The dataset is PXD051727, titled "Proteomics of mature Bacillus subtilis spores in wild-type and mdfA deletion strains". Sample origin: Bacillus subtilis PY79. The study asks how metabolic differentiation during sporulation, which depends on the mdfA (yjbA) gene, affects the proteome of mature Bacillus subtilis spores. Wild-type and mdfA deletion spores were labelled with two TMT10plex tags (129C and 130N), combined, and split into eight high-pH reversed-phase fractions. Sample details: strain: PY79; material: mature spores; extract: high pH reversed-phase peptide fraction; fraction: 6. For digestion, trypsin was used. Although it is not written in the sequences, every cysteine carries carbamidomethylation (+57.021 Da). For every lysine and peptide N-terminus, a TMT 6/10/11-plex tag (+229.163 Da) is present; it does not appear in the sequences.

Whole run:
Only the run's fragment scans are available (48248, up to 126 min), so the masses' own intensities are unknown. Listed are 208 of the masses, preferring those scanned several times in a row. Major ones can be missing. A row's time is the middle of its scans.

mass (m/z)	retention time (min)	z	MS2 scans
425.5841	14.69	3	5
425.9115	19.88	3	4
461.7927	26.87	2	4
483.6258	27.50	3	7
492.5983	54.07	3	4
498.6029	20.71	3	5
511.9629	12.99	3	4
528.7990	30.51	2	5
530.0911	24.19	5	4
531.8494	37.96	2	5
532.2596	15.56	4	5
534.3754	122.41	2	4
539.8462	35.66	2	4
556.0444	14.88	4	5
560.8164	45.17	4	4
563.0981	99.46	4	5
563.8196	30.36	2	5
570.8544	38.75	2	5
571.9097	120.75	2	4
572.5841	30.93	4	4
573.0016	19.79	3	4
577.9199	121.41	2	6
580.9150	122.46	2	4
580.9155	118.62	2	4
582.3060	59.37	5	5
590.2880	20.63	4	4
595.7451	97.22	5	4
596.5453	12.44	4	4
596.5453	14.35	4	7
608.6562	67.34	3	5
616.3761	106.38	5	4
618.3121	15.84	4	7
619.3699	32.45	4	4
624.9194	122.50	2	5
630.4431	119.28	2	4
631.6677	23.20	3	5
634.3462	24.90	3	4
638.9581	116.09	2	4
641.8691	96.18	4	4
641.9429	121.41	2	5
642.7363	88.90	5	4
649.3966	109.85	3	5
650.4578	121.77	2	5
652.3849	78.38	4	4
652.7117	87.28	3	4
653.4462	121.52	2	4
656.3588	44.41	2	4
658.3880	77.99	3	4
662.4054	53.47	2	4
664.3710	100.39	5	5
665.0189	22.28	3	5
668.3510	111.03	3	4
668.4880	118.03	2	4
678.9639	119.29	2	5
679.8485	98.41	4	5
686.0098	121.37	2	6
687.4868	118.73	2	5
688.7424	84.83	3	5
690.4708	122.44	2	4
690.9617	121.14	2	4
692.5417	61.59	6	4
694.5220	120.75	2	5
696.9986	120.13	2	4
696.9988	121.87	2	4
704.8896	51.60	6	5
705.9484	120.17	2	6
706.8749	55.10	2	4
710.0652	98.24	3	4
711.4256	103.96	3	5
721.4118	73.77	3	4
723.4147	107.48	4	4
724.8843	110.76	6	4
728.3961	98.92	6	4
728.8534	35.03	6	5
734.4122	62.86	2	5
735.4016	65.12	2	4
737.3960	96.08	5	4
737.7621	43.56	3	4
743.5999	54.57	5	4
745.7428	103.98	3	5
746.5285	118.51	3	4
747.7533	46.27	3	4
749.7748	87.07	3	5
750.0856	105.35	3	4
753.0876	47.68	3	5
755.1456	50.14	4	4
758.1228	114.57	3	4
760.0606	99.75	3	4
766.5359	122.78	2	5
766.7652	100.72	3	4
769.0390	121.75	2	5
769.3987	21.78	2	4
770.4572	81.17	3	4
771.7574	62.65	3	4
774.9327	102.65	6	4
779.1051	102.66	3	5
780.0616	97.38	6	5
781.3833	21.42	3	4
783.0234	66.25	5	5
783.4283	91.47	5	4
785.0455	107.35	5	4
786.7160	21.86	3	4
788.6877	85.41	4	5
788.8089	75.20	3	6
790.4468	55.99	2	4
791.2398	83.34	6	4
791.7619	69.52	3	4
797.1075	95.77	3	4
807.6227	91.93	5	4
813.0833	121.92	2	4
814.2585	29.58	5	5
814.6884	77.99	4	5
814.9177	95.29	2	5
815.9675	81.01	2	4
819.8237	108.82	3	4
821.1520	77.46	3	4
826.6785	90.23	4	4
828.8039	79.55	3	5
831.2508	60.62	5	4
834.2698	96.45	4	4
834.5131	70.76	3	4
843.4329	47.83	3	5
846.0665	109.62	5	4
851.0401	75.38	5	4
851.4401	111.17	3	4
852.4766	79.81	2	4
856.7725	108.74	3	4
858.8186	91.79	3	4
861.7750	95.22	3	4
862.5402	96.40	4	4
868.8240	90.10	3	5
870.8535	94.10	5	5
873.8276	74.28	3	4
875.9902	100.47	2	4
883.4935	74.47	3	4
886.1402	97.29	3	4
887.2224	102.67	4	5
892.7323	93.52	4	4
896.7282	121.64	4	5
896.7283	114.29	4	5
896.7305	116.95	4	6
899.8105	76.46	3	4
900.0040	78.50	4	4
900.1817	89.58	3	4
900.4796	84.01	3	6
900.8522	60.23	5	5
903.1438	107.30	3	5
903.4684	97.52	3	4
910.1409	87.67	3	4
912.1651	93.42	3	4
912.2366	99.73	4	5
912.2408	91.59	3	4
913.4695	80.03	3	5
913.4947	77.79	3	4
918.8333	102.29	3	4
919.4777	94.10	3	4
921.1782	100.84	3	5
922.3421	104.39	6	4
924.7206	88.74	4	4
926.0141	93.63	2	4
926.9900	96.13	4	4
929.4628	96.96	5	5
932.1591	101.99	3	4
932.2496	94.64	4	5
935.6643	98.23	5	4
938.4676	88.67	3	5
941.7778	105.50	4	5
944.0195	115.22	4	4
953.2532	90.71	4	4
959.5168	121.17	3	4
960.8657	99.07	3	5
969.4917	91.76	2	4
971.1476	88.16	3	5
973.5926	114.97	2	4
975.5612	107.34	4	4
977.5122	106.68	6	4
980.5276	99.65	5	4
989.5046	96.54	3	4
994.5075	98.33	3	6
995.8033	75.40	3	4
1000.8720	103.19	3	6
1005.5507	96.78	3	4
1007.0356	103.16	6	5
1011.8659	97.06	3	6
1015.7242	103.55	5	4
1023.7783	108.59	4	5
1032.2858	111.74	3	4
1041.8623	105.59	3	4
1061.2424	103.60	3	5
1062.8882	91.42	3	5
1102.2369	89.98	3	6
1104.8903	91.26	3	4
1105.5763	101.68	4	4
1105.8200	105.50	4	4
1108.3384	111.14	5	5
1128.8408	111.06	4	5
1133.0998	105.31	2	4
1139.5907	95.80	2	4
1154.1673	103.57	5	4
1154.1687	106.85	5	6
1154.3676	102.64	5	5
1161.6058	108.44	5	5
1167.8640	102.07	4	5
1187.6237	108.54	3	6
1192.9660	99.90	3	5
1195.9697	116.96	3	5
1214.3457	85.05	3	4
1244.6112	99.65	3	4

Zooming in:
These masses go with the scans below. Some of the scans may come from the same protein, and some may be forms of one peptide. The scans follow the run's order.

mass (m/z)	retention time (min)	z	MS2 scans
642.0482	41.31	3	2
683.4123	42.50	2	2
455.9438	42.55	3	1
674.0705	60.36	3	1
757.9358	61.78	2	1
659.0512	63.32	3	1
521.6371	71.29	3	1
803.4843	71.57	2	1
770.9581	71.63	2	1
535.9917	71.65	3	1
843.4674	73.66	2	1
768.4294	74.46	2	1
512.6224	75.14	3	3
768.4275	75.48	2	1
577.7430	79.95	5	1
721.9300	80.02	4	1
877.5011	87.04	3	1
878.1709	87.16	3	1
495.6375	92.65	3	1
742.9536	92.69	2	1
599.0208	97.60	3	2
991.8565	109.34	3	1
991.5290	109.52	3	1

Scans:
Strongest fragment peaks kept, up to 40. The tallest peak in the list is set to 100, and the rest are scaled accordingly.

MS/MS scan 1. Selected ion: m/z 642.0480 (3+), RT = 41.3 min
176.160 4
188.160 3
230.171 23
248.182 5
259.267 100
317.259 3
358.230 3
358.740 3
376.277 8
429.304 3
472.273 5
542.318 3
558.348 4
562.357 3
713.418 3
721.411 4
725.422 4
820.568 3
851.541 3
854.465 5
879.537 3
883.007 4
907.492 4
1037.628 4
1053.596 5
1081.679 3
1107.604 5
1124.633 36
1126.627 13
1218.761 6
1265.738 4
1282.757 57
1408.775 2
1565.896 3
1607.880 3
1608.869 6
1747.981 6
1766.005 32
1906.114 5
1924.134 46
Candidate: QNLQENFSKK picked at isotope +1
Conf.: 0.90
Close rivals: none
From: Glycine--tRNA ligase beta subunit (glyS, P54381)
Peak identities: 376.277: y(1), 820.568: y(3), 1081.679: y(5), 358.230: b(1), 472.273: b(2), 713.418: b(4), 230.171: whole tag

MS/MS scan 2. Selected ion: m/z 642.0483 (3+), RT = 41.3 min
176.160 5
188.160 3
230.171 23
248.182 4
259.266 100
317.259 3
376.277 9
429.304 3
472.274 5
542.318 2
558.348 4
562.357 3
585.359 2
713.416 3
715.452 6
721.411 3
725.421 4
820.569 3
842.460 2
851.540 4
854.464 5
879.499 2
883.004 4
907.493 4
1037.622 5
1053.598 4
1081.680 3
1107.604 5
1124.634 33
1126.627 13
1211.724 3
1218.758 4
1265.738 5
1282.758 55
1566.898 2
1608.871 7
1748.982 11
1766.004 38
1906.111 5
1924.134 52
Candidate: QNLQENFSKK picked at isotope +1
Conf.: 0.90
Close rivals: none
From: Glycine--tRNA ligase beta subunit (glyS, P54381)
Peak identities: 376.277: y(1), 820.569: y(3), 1081.680: y(5), 472.274: b(2), 585.359: b(3), 713.416: b(4), 842.460: b(5), 230.171: whole tag

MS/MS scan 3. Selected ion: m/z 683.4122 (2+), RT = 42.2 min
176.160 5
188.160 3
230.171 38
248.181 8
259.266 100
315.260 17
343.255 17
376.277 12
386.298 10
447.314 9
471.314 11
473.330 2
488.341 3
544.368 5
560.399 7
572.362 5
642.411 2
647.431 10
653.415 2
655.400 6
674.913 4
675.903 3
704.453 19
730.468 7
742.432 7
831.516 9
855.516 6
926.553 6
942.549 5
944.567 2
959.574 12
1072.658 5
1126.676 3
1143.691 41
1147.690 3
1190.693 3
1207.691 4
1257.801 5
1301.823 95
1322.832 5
Candidate: IQTM(+15.99)SLAK
Conf.: 0.99
Close rivals: none
From: Purine biosynthesis transcriptional repressor PurR (purR, P37551)
Peak identities: 376.277: y(1), 447.314: y(2), 560.399: y(3), 647.431: y(4), 343.255: b(1), 471.314: b(2), 572.362: b(3), 730.468: y(5)-CH4SO, 831.516: y(6)-CH4SO, 959.574: y(7)-CH4SO, 655.400: b(4)-CH4SO, 742.432: b(5)-CH4SO, 855.516: b(6)-CH4SO, 926.553: b(7)-CH4SO, 315.260: a(1), 544.368: a(3), 230.171: whole tag

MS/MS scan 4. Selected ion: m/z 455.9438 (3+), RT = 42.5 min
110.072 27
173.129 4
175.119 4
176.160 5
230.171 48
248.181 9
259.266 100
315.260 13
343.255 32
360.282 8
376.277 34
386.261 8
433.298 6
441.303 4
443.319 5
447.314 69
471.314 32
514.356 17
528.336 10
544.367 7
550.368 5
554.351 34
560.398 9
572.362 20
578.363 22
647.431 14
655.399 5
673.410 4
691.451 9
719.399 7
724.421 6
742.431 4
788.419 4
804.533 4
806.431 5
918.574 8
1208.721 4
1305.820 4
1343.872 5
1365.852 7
The same neutral mass as scan 3, at another charge and at about the same time. Recurring here: that scan's b(1), b(2), b(3), y(1), y(2), y(3) and y(4).
Candidate: IQTM(+15.99)SLAK
Conf.: 0.99
Close rivals: none
From: Purine biosynthesis transcriptional repressor PurR (purR, P37551)
Peak identities: 376.277: y(1), 447.314: y(2), 560.398: y(3), 647.431: y(4), 343.255: b(1), 471.314: b(2), 572.362: b(3), 719.399: b(4), 806.431: b(5), 554.351: b(3)-H2O, 655.399: b(4)-CH4SO, 742.431: b(5)-CH4SO, 788.419: b(5)-H2O, 315.260: a(1), 443.319: a(2), 544.367: a(3), 230.171: whole tag

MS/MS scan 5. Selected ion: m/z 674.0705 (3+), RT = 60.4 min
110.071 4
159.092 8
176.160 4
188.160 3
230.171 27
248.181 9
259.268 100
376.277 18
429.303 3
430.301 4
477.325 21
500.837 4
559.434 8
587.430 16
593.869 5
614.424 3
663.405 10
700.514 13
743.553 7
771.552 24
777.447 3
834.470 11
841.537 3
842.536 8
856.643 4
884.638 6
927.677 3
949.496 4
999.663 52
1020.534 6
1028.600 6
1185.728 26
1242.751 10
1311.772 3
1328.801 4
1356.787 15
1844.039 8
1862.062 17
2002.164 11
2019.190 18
Candidate: KIALDADGNWTK picked at isotope +1
Conf.: 0.99
Close rivals: none
From: Glycine--tRNA ligase beta subunit (glyS, P54381)
Peak identities: 376.277: y(1), 477.325: y(2), 663.405: y(3), 777.447: y(4), 834.470: y(5), 949.496: y(6), 1020.534: y(7), 587.430: b(1), 700.514: b(2), 771.552: b(3), 884.638: b(4), 999.663: b(5), 1185.728: b(7), 1242.751: b(8), 1356.787: b(9), 559.434: a(1), 743.553: a(3), 856.643: a(4), 1328.801: a(9), 2019.190: prec, 159.092: imm(W), 230.171: whole tag

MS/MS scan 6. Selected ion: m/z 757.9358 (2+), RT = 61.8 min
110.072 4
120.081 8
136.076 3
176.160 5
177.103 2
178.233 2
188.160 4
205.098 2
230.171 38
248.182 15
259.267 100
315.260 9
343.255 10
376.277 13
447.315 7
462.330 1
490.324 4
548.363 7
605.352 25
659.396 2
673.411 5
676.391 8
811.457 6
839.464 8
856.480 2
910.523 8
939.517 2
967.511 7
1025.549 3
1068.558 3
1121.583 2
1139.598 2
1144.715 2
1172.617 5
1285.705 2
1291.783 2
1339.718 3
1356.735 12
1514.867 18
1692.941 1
Candidate: LFDAYQTAK
Conf.: 0.99
Close rivals: none
From: Glycine--tRNA ligase beta subunit (glyS, P54381)
Peak identities: 376.277: y(1), 447.315: y(2), 548.363: y(3), 910.523: y(6), 1025.549: y(7), 1172.617: y(8), 343.255: b(1), 490.324: b(2), 605.352: b(3), 676.391: b(4), 967.511: b(6), 1068.558: b(7), 1139.598: b(8), 659.396: y(4)-NH3, 1121.583: b(8)-H2O, 315.260: a(1), 462.330: a(2), 939.517: a(6), 1514.867: prec, 120.081: imm(F), 136.076: imm(Y), 230.171: whole tag

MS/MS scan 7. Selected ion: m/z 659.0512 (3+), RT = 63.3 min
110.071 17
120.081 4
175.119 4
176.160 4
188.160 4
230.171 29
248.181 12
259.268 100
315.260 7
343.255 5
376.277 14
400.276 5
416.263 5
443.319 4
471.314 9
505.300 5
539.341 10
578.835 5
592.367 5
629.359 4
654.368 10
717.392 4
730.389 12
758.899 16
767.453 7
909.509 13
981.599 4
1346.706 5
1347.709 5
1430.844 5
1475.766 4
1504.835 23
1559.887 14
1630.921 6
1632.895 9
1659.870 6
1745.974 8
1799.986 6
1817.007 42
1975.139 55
Candidate: LGAPGFKETAEALGR
Conf.: 0.99
Close rivals: none
From: Glycine--tRNA ligase beta subunit (glyS, P54381)
Peak identities: 175.119: y(1), 416.263: y(4), 717.392: y(7), 1504.835: y(12), 1632.895: y(14), 343.255: b(1), 400.276: b(2), 471.314: b(3), 1430.844: b(10), 1559.887: b(11), 1630.921: b(12), 315.260: a(1), 443.319: a(3), 1975.139: prec, 120.081: imm(F), 230.171: whole tag

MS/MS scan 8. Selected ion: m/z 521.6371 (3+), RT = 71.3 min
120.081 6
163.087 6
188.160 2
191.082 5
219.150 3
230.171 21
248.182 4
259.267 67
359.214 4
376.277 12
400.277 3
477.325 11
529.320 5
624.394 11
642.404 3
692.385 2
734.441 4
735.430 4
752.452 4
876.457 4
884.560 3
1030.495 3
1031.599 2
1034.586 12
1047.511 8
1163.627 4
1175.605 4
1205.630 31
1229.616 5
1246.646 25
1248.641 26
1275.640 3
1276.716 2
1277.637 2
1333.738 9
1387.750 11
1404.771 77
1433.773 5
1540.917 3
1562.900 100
Candidate: unassigned

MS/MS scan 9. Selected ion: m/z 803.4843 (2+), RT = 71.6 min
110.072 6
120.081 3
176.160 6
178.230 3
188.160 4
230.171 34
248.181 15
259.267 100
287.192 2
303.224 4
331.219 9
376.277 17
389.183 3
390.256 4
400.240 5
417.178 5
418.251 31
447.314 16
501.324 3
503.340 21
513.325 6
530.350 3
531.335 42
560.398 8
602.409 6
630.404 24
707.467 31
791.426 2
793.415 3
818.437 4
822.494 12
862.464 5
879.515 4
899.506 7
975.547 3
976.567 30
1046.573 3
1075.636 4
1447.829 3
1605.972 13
Candidate: TSIVPGN(+0.98)FIAK
Conf.: 0.99
Close rivals: none
From: Uncharacterized lipoprotein YerH (yerH, O34629)
Peak identities: 376.277: y(1), 447.314: y(2), 560.398: y(3), 707.467: y(4), 822.494: y(5), 879.515: y(6), 976.567: y(7), 1075.636: y(8), 331.219: b(1), 418.251: b(2), 531.335: b(3), 630.404: b(4), 899.506: b(7), 1046.573: b(8), 400.240: b(2)-H2O, 513.325: b(3)-H2O, 303.224: a(1), 390.256: a(2), 503.340: a(3), 602.409: a(4), 1605.972: prec, 417.178: int. PGN(+0.98)F, 120.081: imm(F), 230.171: whole tag

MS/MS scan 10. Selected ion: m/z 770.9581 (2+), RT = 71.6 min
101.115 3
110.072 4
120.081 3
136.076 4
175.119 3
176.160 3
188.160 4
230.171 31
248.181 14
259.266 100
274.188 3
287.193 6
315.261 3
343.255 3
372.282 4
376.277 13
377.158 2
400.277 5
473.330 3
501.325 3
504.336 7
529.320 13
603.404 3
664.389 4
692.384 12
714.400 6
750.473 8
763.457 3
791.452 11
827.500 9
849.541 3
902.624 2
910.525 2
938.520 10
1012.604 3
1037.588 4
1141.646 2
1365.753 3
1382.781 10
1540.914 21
Candidate: GIEYVFVQK
Conf.: 0.99
Close rivals: none
From: Glycine--tRNA ligase beta subunit (glyS, P54381)
Peak identities: 376.277: y(1), 504.336: y(2), 603.404: y(3), 750.473: y(4), 849.541: y(5), 1012.604: y(6), 1141.646: y(7), 287.193: b(1), 400.277: b(2), 529.320: b(3), 692.384: b(4), 791.452: b(5), 938.520: b(6), 1037.588: b(7), 372.282: a(2), 501.325: a(3), 664.389: a(4), 763.457: a(5), 910.525: a(6), 1540.914: prec, 120.081: imm(F), 136.076: imm(Y), 230.171: whole tag

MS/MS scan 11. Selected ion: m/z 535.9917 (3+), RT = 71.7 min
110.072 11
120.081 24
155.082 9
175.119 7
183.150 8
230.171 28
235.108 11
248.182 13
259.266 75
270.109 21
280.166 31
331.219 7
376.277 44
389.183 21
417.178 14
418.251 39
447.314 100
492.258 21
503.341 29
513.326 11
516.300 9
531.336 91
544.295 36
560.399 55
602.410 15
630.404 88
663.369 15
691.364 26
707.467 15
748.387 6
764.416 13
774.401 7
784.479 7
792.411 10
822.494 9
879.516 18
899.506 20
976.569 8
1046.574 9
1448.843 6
Same neutral mass as scan 9, at another charge and at about the same time. Recurring here: that scan's b(8), y(1), y(2), y(3), y(4), y(5), y(6) and y(7).
Candidate: TSIVPGN(+0.98)FIAK
Conf.: 0.99
Close rivals: none
From: Uncharacterized lipoprotein YerH (yerH, O34629)
Peak identities: 376.277: y(1), 447.314: y(2), 560.399: y(3), 707.467: y(4), 822.494: y(5), 879.516: y(6), 976.569: y(7), 331.219: b(1), 418.251: b(2), 531.336: b(3), 630.404: b(4), 784.479: b(6), 899.506: b(7), 1046.574: b(8), 513.326: b(3)-H2O, 503.341: a(3), 602.410: a(4), 155.082: int. PG, 270.109: int. PGN(+0.98), 417.178: int. PGN(+0.98)F, 120.081: imm(F), 230.171: whole tag

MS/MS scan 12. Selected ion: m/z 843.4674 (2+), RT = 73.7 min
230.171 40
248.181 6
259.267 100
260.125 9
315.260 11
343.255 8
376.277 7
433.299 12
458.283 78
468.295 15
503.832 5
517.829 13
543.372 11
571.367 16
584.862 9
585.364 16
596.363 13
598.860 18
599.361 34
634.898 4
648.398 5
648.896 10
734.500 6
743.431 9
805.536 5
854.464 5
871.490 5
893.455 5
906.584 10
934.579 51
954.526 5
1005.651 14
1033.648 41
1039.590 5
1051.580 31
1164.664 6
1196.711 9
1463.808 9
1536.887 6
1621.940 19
Candidate: IDIPM(+15.99)QFYGK
Conf.: 0.99
Close rivals: none
From: Uncharacterized lipoprotein YerH (yerH, O34629)
Peak identities: 376.277: y(1), 433.299: y(2), 596.363: y(3), 743.431: y(4), 871.490: y(5), 343.255: b(1), 458.283: b(2), 571.367: b(3), 854.464: y(5)-NH3, 954.526: y(6)-CH4SO, 1051.580: y(7)-CH4SO, 1164.664: y(8)-CH4SO, 315.260: a(1), 543.372: a(3), 230.171: whole tag

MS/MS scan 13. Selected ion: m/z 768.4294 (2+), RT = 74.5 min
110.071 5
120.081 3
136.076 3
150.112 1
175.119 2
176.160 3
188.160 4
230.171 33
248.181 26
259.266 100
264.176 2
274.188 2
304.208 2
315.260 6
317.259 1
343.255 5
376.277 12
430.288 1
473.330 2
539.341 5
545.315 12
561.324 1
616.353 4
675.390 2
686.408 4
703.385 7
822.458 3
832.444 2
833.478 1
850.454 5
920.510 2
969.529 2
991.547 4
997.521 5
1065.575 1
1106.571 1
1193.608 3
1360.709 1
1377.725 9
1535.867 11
Candidate: LSDASFFYK
Conf.: 0.99
Close rivals: none
From: Glycine--tRNA ligase beta subunit (glyS, P54381)
Peak identities: 376.277: y(1), 539.341: y(2), 686.408: y(3), 833.478: y(4), 920.510: y(5), 991.547: y(6), 1106.571: y(7), 1193.608: y(8), 343.255: b(1), 430.288: b(2), 545.315: b(3), 616.353: b(4), 703.385: b(5), 850.454: b(6), 997.521: b(7), 832.444: b(6)-H2O, 315.260: a(1), 675.390: a(5), 822.458: a(6), 969.529: a(7), 120.081: imm(F), 136.076: imm(Y), 230.171: whole tag

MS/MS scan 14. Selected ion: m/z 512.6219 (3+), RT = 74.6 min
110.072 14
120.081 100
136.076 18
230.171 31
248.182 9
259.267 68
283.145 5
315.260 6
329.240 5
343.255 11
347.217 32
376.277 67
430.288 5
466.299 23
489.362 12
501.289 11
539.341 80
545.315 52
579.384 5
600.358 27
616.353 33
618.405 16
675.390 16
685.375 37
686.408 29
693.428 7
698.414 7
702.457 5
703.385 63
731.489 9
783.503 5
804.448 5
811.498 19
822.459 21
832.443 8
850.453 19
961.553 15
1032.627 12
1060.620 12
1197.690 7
The same neutral mass as scan 13, in a different charge state and at about the same time. Shared peaks include scan 13's b(2), b(3), b(4), b(5), b(6), y(1), y(2) and y(3).
Candidate: LSDASFFYK
Conf.: 0.99
Close rivals: none
From: Glycine--tRNA ligase beta subunit (glyS, P54381)
Peak identities: 376.277: y(1), 539.341: y(2), 686.408: y(3), 343.255: b(1), 430.288: b(2), 545.315: b(3), 616.353: b(4), 703.385: b(5), 850.453: b(6), 685.375: b(5)-H2O, 832.443: b(6)-H2O, 315.260: a(1), 675.390: a(5), 822.459: a(6), 120.081: imm(F), 136.076: imm(Y), 230.171: whole tag
Likely co-fragmented peptide: VHINILEIK, 3+, precursor 513.00. Ions: 466.299: b(2), 489.362: y(2), 579.384: b(3), 618.405: y(3), 693.428: b(4), 731.489: y(4)

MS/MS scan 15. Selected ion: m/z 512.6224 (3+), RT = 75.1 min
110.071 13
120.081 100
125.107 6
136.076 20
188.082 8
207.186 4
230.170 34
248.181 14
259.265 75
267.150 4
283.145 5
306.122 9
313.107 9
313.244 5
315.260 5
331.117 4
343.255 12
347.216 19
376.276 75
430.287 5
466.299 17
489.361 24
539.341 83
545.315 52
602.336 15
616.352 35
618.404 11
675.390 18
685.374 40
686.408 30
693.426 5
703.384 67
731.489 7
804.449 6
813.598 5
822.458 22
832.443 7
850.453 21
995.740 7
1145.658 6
Same neutral mass as scan 13, at another charge. The peaks in common include scan 13's b(2), b(3), b(4), b(5), b(6), y(1), y(2) and y(3).
Candidate: LSDASFFYK
Conf.: 0.99
Close rivals: none
From: Glycine--tRNA ligase beta subunit (glyS, P54381)
Peak identities: 376.276: y(1), 539.341: y(2), 686.408: y(3), 343.255: b(1), 430.287: b(2), 545.315: b(3), 616.352: b(4), 703.384: b(5), 850.453: b(6), 685.374: b(5)-H2O, 832.443: b(6)-H2O, 315.260: a(1), 675.390: a(5), 822.458: a(6), 120.081: imm(F), 136.076: imm(Y), 230.170: whole tag

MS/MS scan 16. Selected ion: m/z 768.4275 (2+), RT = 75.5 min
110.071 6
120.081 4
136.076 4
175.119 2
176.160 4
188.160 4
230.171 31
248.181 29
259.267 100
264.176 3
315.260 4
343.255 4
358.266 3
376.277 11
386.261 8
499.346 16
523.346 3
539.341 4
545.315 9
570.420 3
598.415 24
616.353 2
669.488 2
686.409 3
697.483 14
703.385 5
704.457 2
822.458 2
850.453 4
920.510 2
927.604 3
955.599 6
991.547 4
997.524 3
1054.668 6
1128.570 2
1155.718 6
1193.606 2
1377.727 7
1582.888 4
Same neutral mass as scan 14, at another charge. The peaks in common include that scan's b(1), b(3), b(4), b(5), b(6), y(1), y(2) and y(3).
Candidate: LSDASFFYK
Conf.: 0.99
Close rivals: none
From: Glycine--tRNA ligase beta subunit (glyS, P54381)
Peak identities: 376.277: y(1), 539.341: y(2), 686.409: y(3), 920.510: y(5), 991.547: y(6), 1193.606: y(8), 343.255: b(1), 545.315: b(3), 616.353: b(4), 703.385: b(5), 850.453: b(6), 997.524: b(7), 358.266: y(1)-H2O, 315.260: a(1), 822.458: a(6), 120.081: imm(F), 136.076: imm(Y), 230.171: whole tag

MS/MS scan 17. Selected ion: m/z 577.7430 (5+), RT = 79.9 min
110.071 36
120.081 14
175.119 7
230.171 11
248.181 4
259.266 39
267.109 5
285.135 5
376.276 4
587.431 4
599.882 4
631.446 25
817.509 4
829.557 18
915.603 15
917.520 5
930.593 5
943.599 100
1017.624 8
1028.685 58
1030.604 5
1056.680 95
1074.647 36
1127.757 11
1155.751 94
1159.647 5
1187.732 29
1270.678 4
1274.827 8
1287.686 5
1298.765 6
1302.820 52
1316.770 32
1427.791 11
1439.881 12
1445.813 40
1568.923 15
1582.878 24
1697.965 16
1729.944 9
Candidate: KLENIVFHEELGSLADKVR
Conf.: 0.99
Close rivals: none
From: Glycine--tRNA ligase beta subunit (glyS, P54381)
Peak identities: 175.119: y(1), 631.446: y(3), 817.509: y(5), 930.593: y(6), 1017.624: y(7), 1074.647: y(8), 1187.732: y(9), 1316.770: y(10), 1445.813: y(11), 1582.878: y(12), 1729.944: y(13), 587.431: b(1), 829.557: b(3), 943.599: b(4), 1056.680: b(5), 1155.751: b(6), 1302.820: b(7), 1439.881: b(8), 1568.923: b(9), 1697.965: b(10), 1298.765: y(10)-H2O, 915.603: a(4), 1028.685: a(5), 1127.757: a(6), 1274.827: a(7), 267.109: int. HE, 285.135: int. FH, 110.071: imm(H), 120.081: imm(F), 230.171: whole tag

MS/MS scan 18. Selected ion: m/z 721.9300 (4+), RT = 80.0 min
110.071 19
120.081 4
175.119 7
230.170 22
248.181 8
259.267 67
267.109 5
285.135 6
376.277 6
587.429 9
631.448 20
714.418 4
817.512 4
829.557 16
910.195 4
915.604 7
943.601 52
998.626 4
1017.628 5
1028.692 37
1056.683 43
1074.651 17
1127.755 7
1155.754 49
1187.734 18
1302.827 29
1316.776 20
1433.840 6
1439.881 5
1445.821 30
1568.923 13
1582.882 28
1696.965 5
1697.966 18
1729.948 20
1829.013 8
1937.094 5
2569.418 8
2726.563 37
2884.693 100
Same neutral mass as scan 17, at another charge and at about the same time. Recurring here: that scan's y(5), y(7), y(8), y(9), y(10), y(11), y(12) and y(13).
Candidate: KLENIVFHEELGSLADKVR
Conf.: 0.99
Close rivals: none
From: Glycine--tRNA ligase beta subunit (glyS, P54381)
Peak identities: 175.119: y(1), 631.448: y(3), 817.512: y(5), 1017.628: y(7), 1074.651: y(8), 1187.734: y(9), 1316.776: y(10), 1445.821: y(11), 1582.882: y(12), 1729.948: y(13), 1829.013: y(14), 587.429: b(1), 829.557: b(3), 943.601: b(4), 1056.683: b(5), 1155.754: b(6), 1302.827: b(7), 1439.881: b(8), 1568.923: b(9), 1697.966: b(10), 1937.094: b(13)-H2O, 915.604: a(4), 1028.692: a(5), 1127.755: a(6), 2884.693: prec, 267.109: int. HE, 285.135: int. FH, 110.071: imm(H), 120.081: imm(F), 230.170: whole tag

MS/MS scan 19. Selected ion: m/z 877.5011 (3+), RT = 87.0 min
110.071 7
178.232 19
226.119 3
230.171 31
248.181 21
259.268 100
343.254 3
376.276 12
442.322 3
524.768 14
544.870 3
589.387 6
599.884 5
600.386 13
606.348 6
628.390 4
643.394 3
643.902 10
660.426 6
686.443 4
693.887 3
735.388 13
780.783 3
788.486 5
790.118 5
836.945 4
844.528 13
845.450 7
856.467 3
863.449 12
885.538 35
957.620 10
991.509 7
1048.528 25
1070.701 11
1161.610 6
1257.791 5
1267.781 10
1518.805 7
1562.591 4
Candidate: QTFEQQGIGTLLTVPGAAGGVK
Conf.: 0.99
Close rivals: none
From: Purine biosynthesis transcriptional repressor PurR (purR, P37551)
Peak identities: 376.276: y(1), 589.387: y(4), 660.426: y(5), 788.486: y(7), 885.538: y(8), 606.348: b(3), 735.388: b(4), 863.449: b(5), 991.509: b(6), 1048.528: b(7), 1161.610: b(8), 643.394: y(5)-NH3, 226.119: int. PGA, 230.171: whole tag

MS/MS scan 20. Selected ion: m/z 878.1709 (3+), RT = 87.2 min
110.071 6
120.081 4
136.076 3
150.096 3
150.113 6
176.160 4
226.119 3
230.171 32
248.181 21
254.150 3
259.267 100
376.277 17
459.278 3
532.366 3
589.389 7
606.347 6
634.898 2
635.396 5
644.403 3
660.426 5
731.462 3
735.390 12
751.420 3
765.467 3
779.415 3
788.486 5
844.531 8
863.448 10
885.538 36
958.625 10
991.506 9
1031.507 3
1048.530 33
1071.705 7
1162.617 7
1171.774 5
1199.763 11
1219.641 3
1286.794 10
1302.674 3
Candidate: QTFEQQGIGTLLTVPGAAGGVK picked at isotope +2
Conf.: 0.99
Close rivals: none
From: Purine biosynthesis transcriptional repressor PurR (purR, P37551)
Peak identities: 376.277: y(1), 532.366: y(3), 589.389: y(4), 660.426: y(5), 731.462: y(6), 788.486: y(7), 885.538: y(8), 459.278: b(2), 606.347: b(3), 735.390: b(4), 863.448: b(5), 991.506: b(6), 1048.530: b(7), 1031.507: b(7)-NH3, 226.119: int. PGA, 254.150: int. VPG, 120.081: imm(F), 230.171: whole tag

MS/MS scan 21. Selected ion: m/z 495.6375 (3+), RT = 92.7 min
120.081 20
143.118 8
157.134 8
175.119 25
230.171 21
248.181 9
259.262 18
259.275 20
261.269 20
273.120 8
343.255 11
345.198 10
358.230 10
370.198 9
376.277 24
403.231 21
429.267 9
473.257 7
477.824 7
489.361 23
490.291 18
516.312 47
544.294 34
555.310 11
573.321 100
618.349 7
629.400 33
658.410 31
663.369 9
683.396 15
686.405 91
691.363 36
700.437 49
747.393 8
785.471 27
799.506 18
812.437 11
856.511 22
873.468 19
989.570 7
Candidate: QASGIVAILLDR
Conf.: 0.99
Close rivals: none
From: Glycine--tRNA ligase beta subunit (glyS, P54381)
Peak identities: 175.119: y(1), 403.231: y(3), 516.312: y(4), 629.400: y(5), 700.437: y(6), 799.506: y(7), 358.230: b(1), 429.267: b(2), 573.321: b(4), 686.405: b(5), 785.471: b(6), 856.511: b(7), 273.120: y(2)-NH3, 555.310: b(4)-H2O, 658.410: a(5), 230.171: whole tag

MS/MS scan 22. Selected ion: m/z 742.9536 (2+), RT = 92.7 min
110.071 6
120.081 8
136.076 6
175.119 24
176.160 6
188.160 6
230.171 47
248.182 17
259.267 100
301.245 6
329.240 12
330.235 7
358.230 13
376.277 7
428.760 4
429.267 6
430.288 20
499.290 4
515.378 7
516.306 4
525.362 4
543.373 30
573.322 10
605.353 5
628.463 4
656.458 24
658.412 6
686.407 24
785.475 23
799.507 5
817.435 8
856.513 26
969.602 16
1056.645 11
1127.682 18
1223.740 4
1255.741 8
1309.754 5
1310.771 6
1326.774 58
Same neutral mass as scan 21, in a different charge state and at about the same time. Shared peaks include scan 21's b(1), b(2), b(4), b(5), b(6), b(7), y(1) and y(7).
Candidate: QASGIVAILLDR
Conf.: 0.99
Close rivals: none
From: Glycine--tRNA ligase beta subunit (glyS, P54381)
Peak identities: 175.119: y(1), 799.507: y(7), 1056.645: y(10), 1127.682: y(11), 358.230: b(1), 429.267: b(2), 516.306: b(3), 573.322: b(4), 686.407: b(5), 785.475: b(6), 856.513: b(7), 969.602: b(8), 499.290: y(4)-NH3, 330.235: a(1), 658.412: a(5), 230.171: whole tag

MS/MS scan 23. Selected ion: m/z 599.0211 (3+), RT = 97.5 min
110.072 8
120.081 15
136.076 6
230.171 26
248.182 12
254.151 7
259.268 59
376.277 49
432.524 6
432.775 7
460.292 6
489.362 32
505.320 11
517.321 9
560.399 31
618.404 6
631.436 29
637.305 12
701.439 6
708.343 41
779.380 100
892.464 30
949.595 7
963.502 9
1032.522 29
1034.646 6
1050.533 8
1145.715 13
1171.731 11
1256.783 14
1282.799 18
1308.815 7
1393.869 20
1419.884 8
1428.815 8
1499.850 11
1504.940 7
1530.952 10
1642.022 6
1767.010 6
Candidate: DYEAALASLAALK picked at isotope +1
Conf.: 0.99
Close rivals: none
From: Glycine--tRNA ligase beta subunit (glyS, P54381)
Peak identities: 376.277: y(1), 489.362: y(2), 560.399: y(3), 631.436: y(4), 637.305: b(3), 708.343: b(4), 779.380: b(5), 892.464: b(6), 963.502: b(7), 1050.533: b(8), 1032.522: b(8)-H2O, 136.076: imm(Y), 230.171: whole tag

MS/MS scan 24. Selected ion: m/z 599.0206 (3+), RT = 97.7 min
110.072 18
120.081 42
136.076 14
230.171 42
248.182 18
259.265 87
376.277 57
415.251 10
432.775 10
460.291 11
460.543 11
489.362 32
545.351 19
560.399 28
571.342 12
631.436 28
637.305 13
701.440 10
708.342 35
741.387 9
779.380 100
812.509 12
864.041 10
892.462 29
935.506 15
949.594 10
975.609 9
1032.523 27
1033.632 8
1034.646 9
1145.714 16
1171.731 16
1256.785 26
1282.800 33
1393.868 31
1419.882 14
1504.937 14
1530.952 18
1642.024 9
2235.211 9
Candidate: DYEAALASLAALK picked at isotope +1
Conf.: 0.99
Close rivals: none
From: Glycine--tRNA ligase beta subunit (glyS, P54381)
Peak identities: 376.277: y(1), 489.362: y(2), 560.399: y(3), 631.436: y(4), 637.305: b(3), 708.342: b(4), 779.380: b(5), 892.462: b(6), 1032.523: b(8)-H2O, 136.076: imm(Y), 230.171: whole tag

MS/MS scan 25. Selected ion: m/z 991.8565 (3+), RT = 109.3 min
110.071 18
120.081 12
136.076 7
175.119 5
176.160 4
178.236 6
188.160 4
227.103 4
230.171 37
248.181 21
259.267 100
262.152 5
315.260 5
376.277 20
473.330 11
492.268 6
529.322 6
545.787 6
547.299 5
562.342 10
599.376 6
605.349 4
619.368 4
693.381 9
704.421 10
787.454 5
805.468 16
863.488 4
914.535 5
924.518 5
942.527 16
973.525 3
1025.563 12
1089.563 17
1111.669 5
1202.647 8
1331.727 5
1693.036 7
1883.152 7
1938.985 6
Candidate: FDLVTHM(+15.99)IYEFPELQGIMGEK picked at isotope +2
Conf.: 0.95
Close rivals: none
From: Glycine--tRNA ligase beta subunit (glyS, P54381)
Peak identities: 376.277: y(1), 562.342: y(3), 693.381: y(4), 863.488: y(6), 492.268: b(2), 605.349: b(3), 704.421: b(4), 805.468: b(5), 942.527: b(6), 1089.563: b(7), 1202.647: b(8), 787.454: b(5)-H2O, 924.518: b(6)-H2O, 1025.563: b(7)-CH4SO, 914.535: a(6), 110.071: imm(H), 120.081: imm(F), 136.076: imm(Y), 230.171: whole tag

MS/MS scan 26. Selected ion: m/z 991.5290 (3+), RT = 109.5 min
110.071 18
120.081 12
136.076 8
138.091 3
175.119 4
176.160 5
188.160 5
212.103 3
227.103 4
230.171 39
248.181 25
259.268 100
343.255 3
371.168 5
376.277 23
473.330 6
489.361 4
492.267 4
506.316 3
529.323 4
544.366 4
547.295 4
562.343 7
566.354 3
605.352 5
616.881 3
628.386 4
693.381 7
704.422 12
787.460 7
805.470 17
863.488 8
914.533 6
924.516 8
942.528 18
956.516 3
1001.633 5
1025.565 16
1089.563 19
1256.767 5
Candidate: FDLVTHM(+15.99)IYEFPELQGIMGEK picked at isotope +1
Conf.: 0.90
Close rivals: none
From: Glycine--tRNA ligase beta subunit (glyS, P54381)
Peak identities: 376.277: y(1), 562.343: y(3), 693.381: y(4), 863.488: y(6), 492.267: b(2), 605.352: b(3), 704.422: b(4), 805.470: b(5), 942.528: b(6), 1089.563: b(7), 787.460: b(5)-H2O, 924.516: b(6)-H2O, 1025.565: b(7)-CH4SO, 914.533: a(6), 110.071: imm(H), 120.081: imm(F), 136.076: imm(Y), 230.171: whole tag

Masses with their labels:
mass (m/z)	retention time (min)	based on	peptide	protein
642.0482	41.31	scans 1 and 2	QNLQENFSKK picked at isotope +1	glyS
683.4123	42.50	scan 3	IQTM(+15.99)SLAK	purR
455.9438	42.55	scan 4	IQTM(+15.99)SLAK	purR
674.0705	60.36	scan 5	KIALDADGNWTK picked at isotope +1	glyS
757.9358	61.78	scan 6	LFDAYQTAK	glyS
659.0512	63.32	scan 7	LGAPGFKETAEALGR	glyS
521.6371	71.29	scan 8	unknown	-
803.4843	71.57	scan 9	TSIVPGN(+0.98)FIAK	yerH
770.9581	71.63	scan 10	GIEYVFVQK	glyS
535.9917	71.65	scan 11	TSIVPGN(+0.98)FIAK	yerH
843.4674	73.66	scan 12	IDIPM(+15.99)QFYGK	yerH
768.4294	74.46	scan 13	LSDASFFYK	glyS
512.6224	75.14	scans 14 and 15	LSDASFFYK	glyS
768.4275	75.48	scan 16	LSDASFFYK	glyS
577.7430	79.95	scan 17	KLENIVFHEELGSLADKVR	glyS
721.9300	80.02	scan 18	KLENIVFHEELGSLADKVR	glyS
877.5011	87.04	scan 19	QTFEQQGIGTLLTVPGAAGGVK	purR
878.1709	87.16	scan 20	QTFEQQGIGTLLTVPGAAGGVK picked at isotope +2	purR
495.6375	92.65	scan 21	QASGIVAILLDR	glyS
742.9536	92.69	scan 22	QASGIVAILLDR	glyS
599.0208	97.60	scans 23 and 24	DYEAALASLAALK picked at isotope +1	glyS
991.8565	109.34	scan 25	FDLVTHM(+15.99)IYEFPELQGIMGEK picked at isotope +2	glyS
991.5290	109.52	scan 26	FDLVTHM(+15.99)IYEFPELQGIMGEK picked at isotope +1	glyS

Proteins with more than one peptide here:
- Scans 1, 2, 5, 6, 7, 10, 13, 14, 15, 16, 17, 18, 21, 22, 23, 24, 25 and 26: 10 peptides of Glycine--tRNA ligase beta subunit (glyS, P54381). These scans cover residues 78-89, 112-120, 324-332, 345-363, 395-415, 483-494, 562-576 and 602-633 of its 679 residues.
- Scans 3, 4, 19 and 20: 2 peptides of Purine biosynthesis transcriptional repressor PurR (purR, P37551). These scans cover residues 49-70 and 183-190 of its 285 residues.
- Scans 9, 11 and 12: 2 peptides of Uncharacterized lipoprotein YerH (yerH, O34629). These scans cover residues 250-260 and 333-342 of its 396 residues.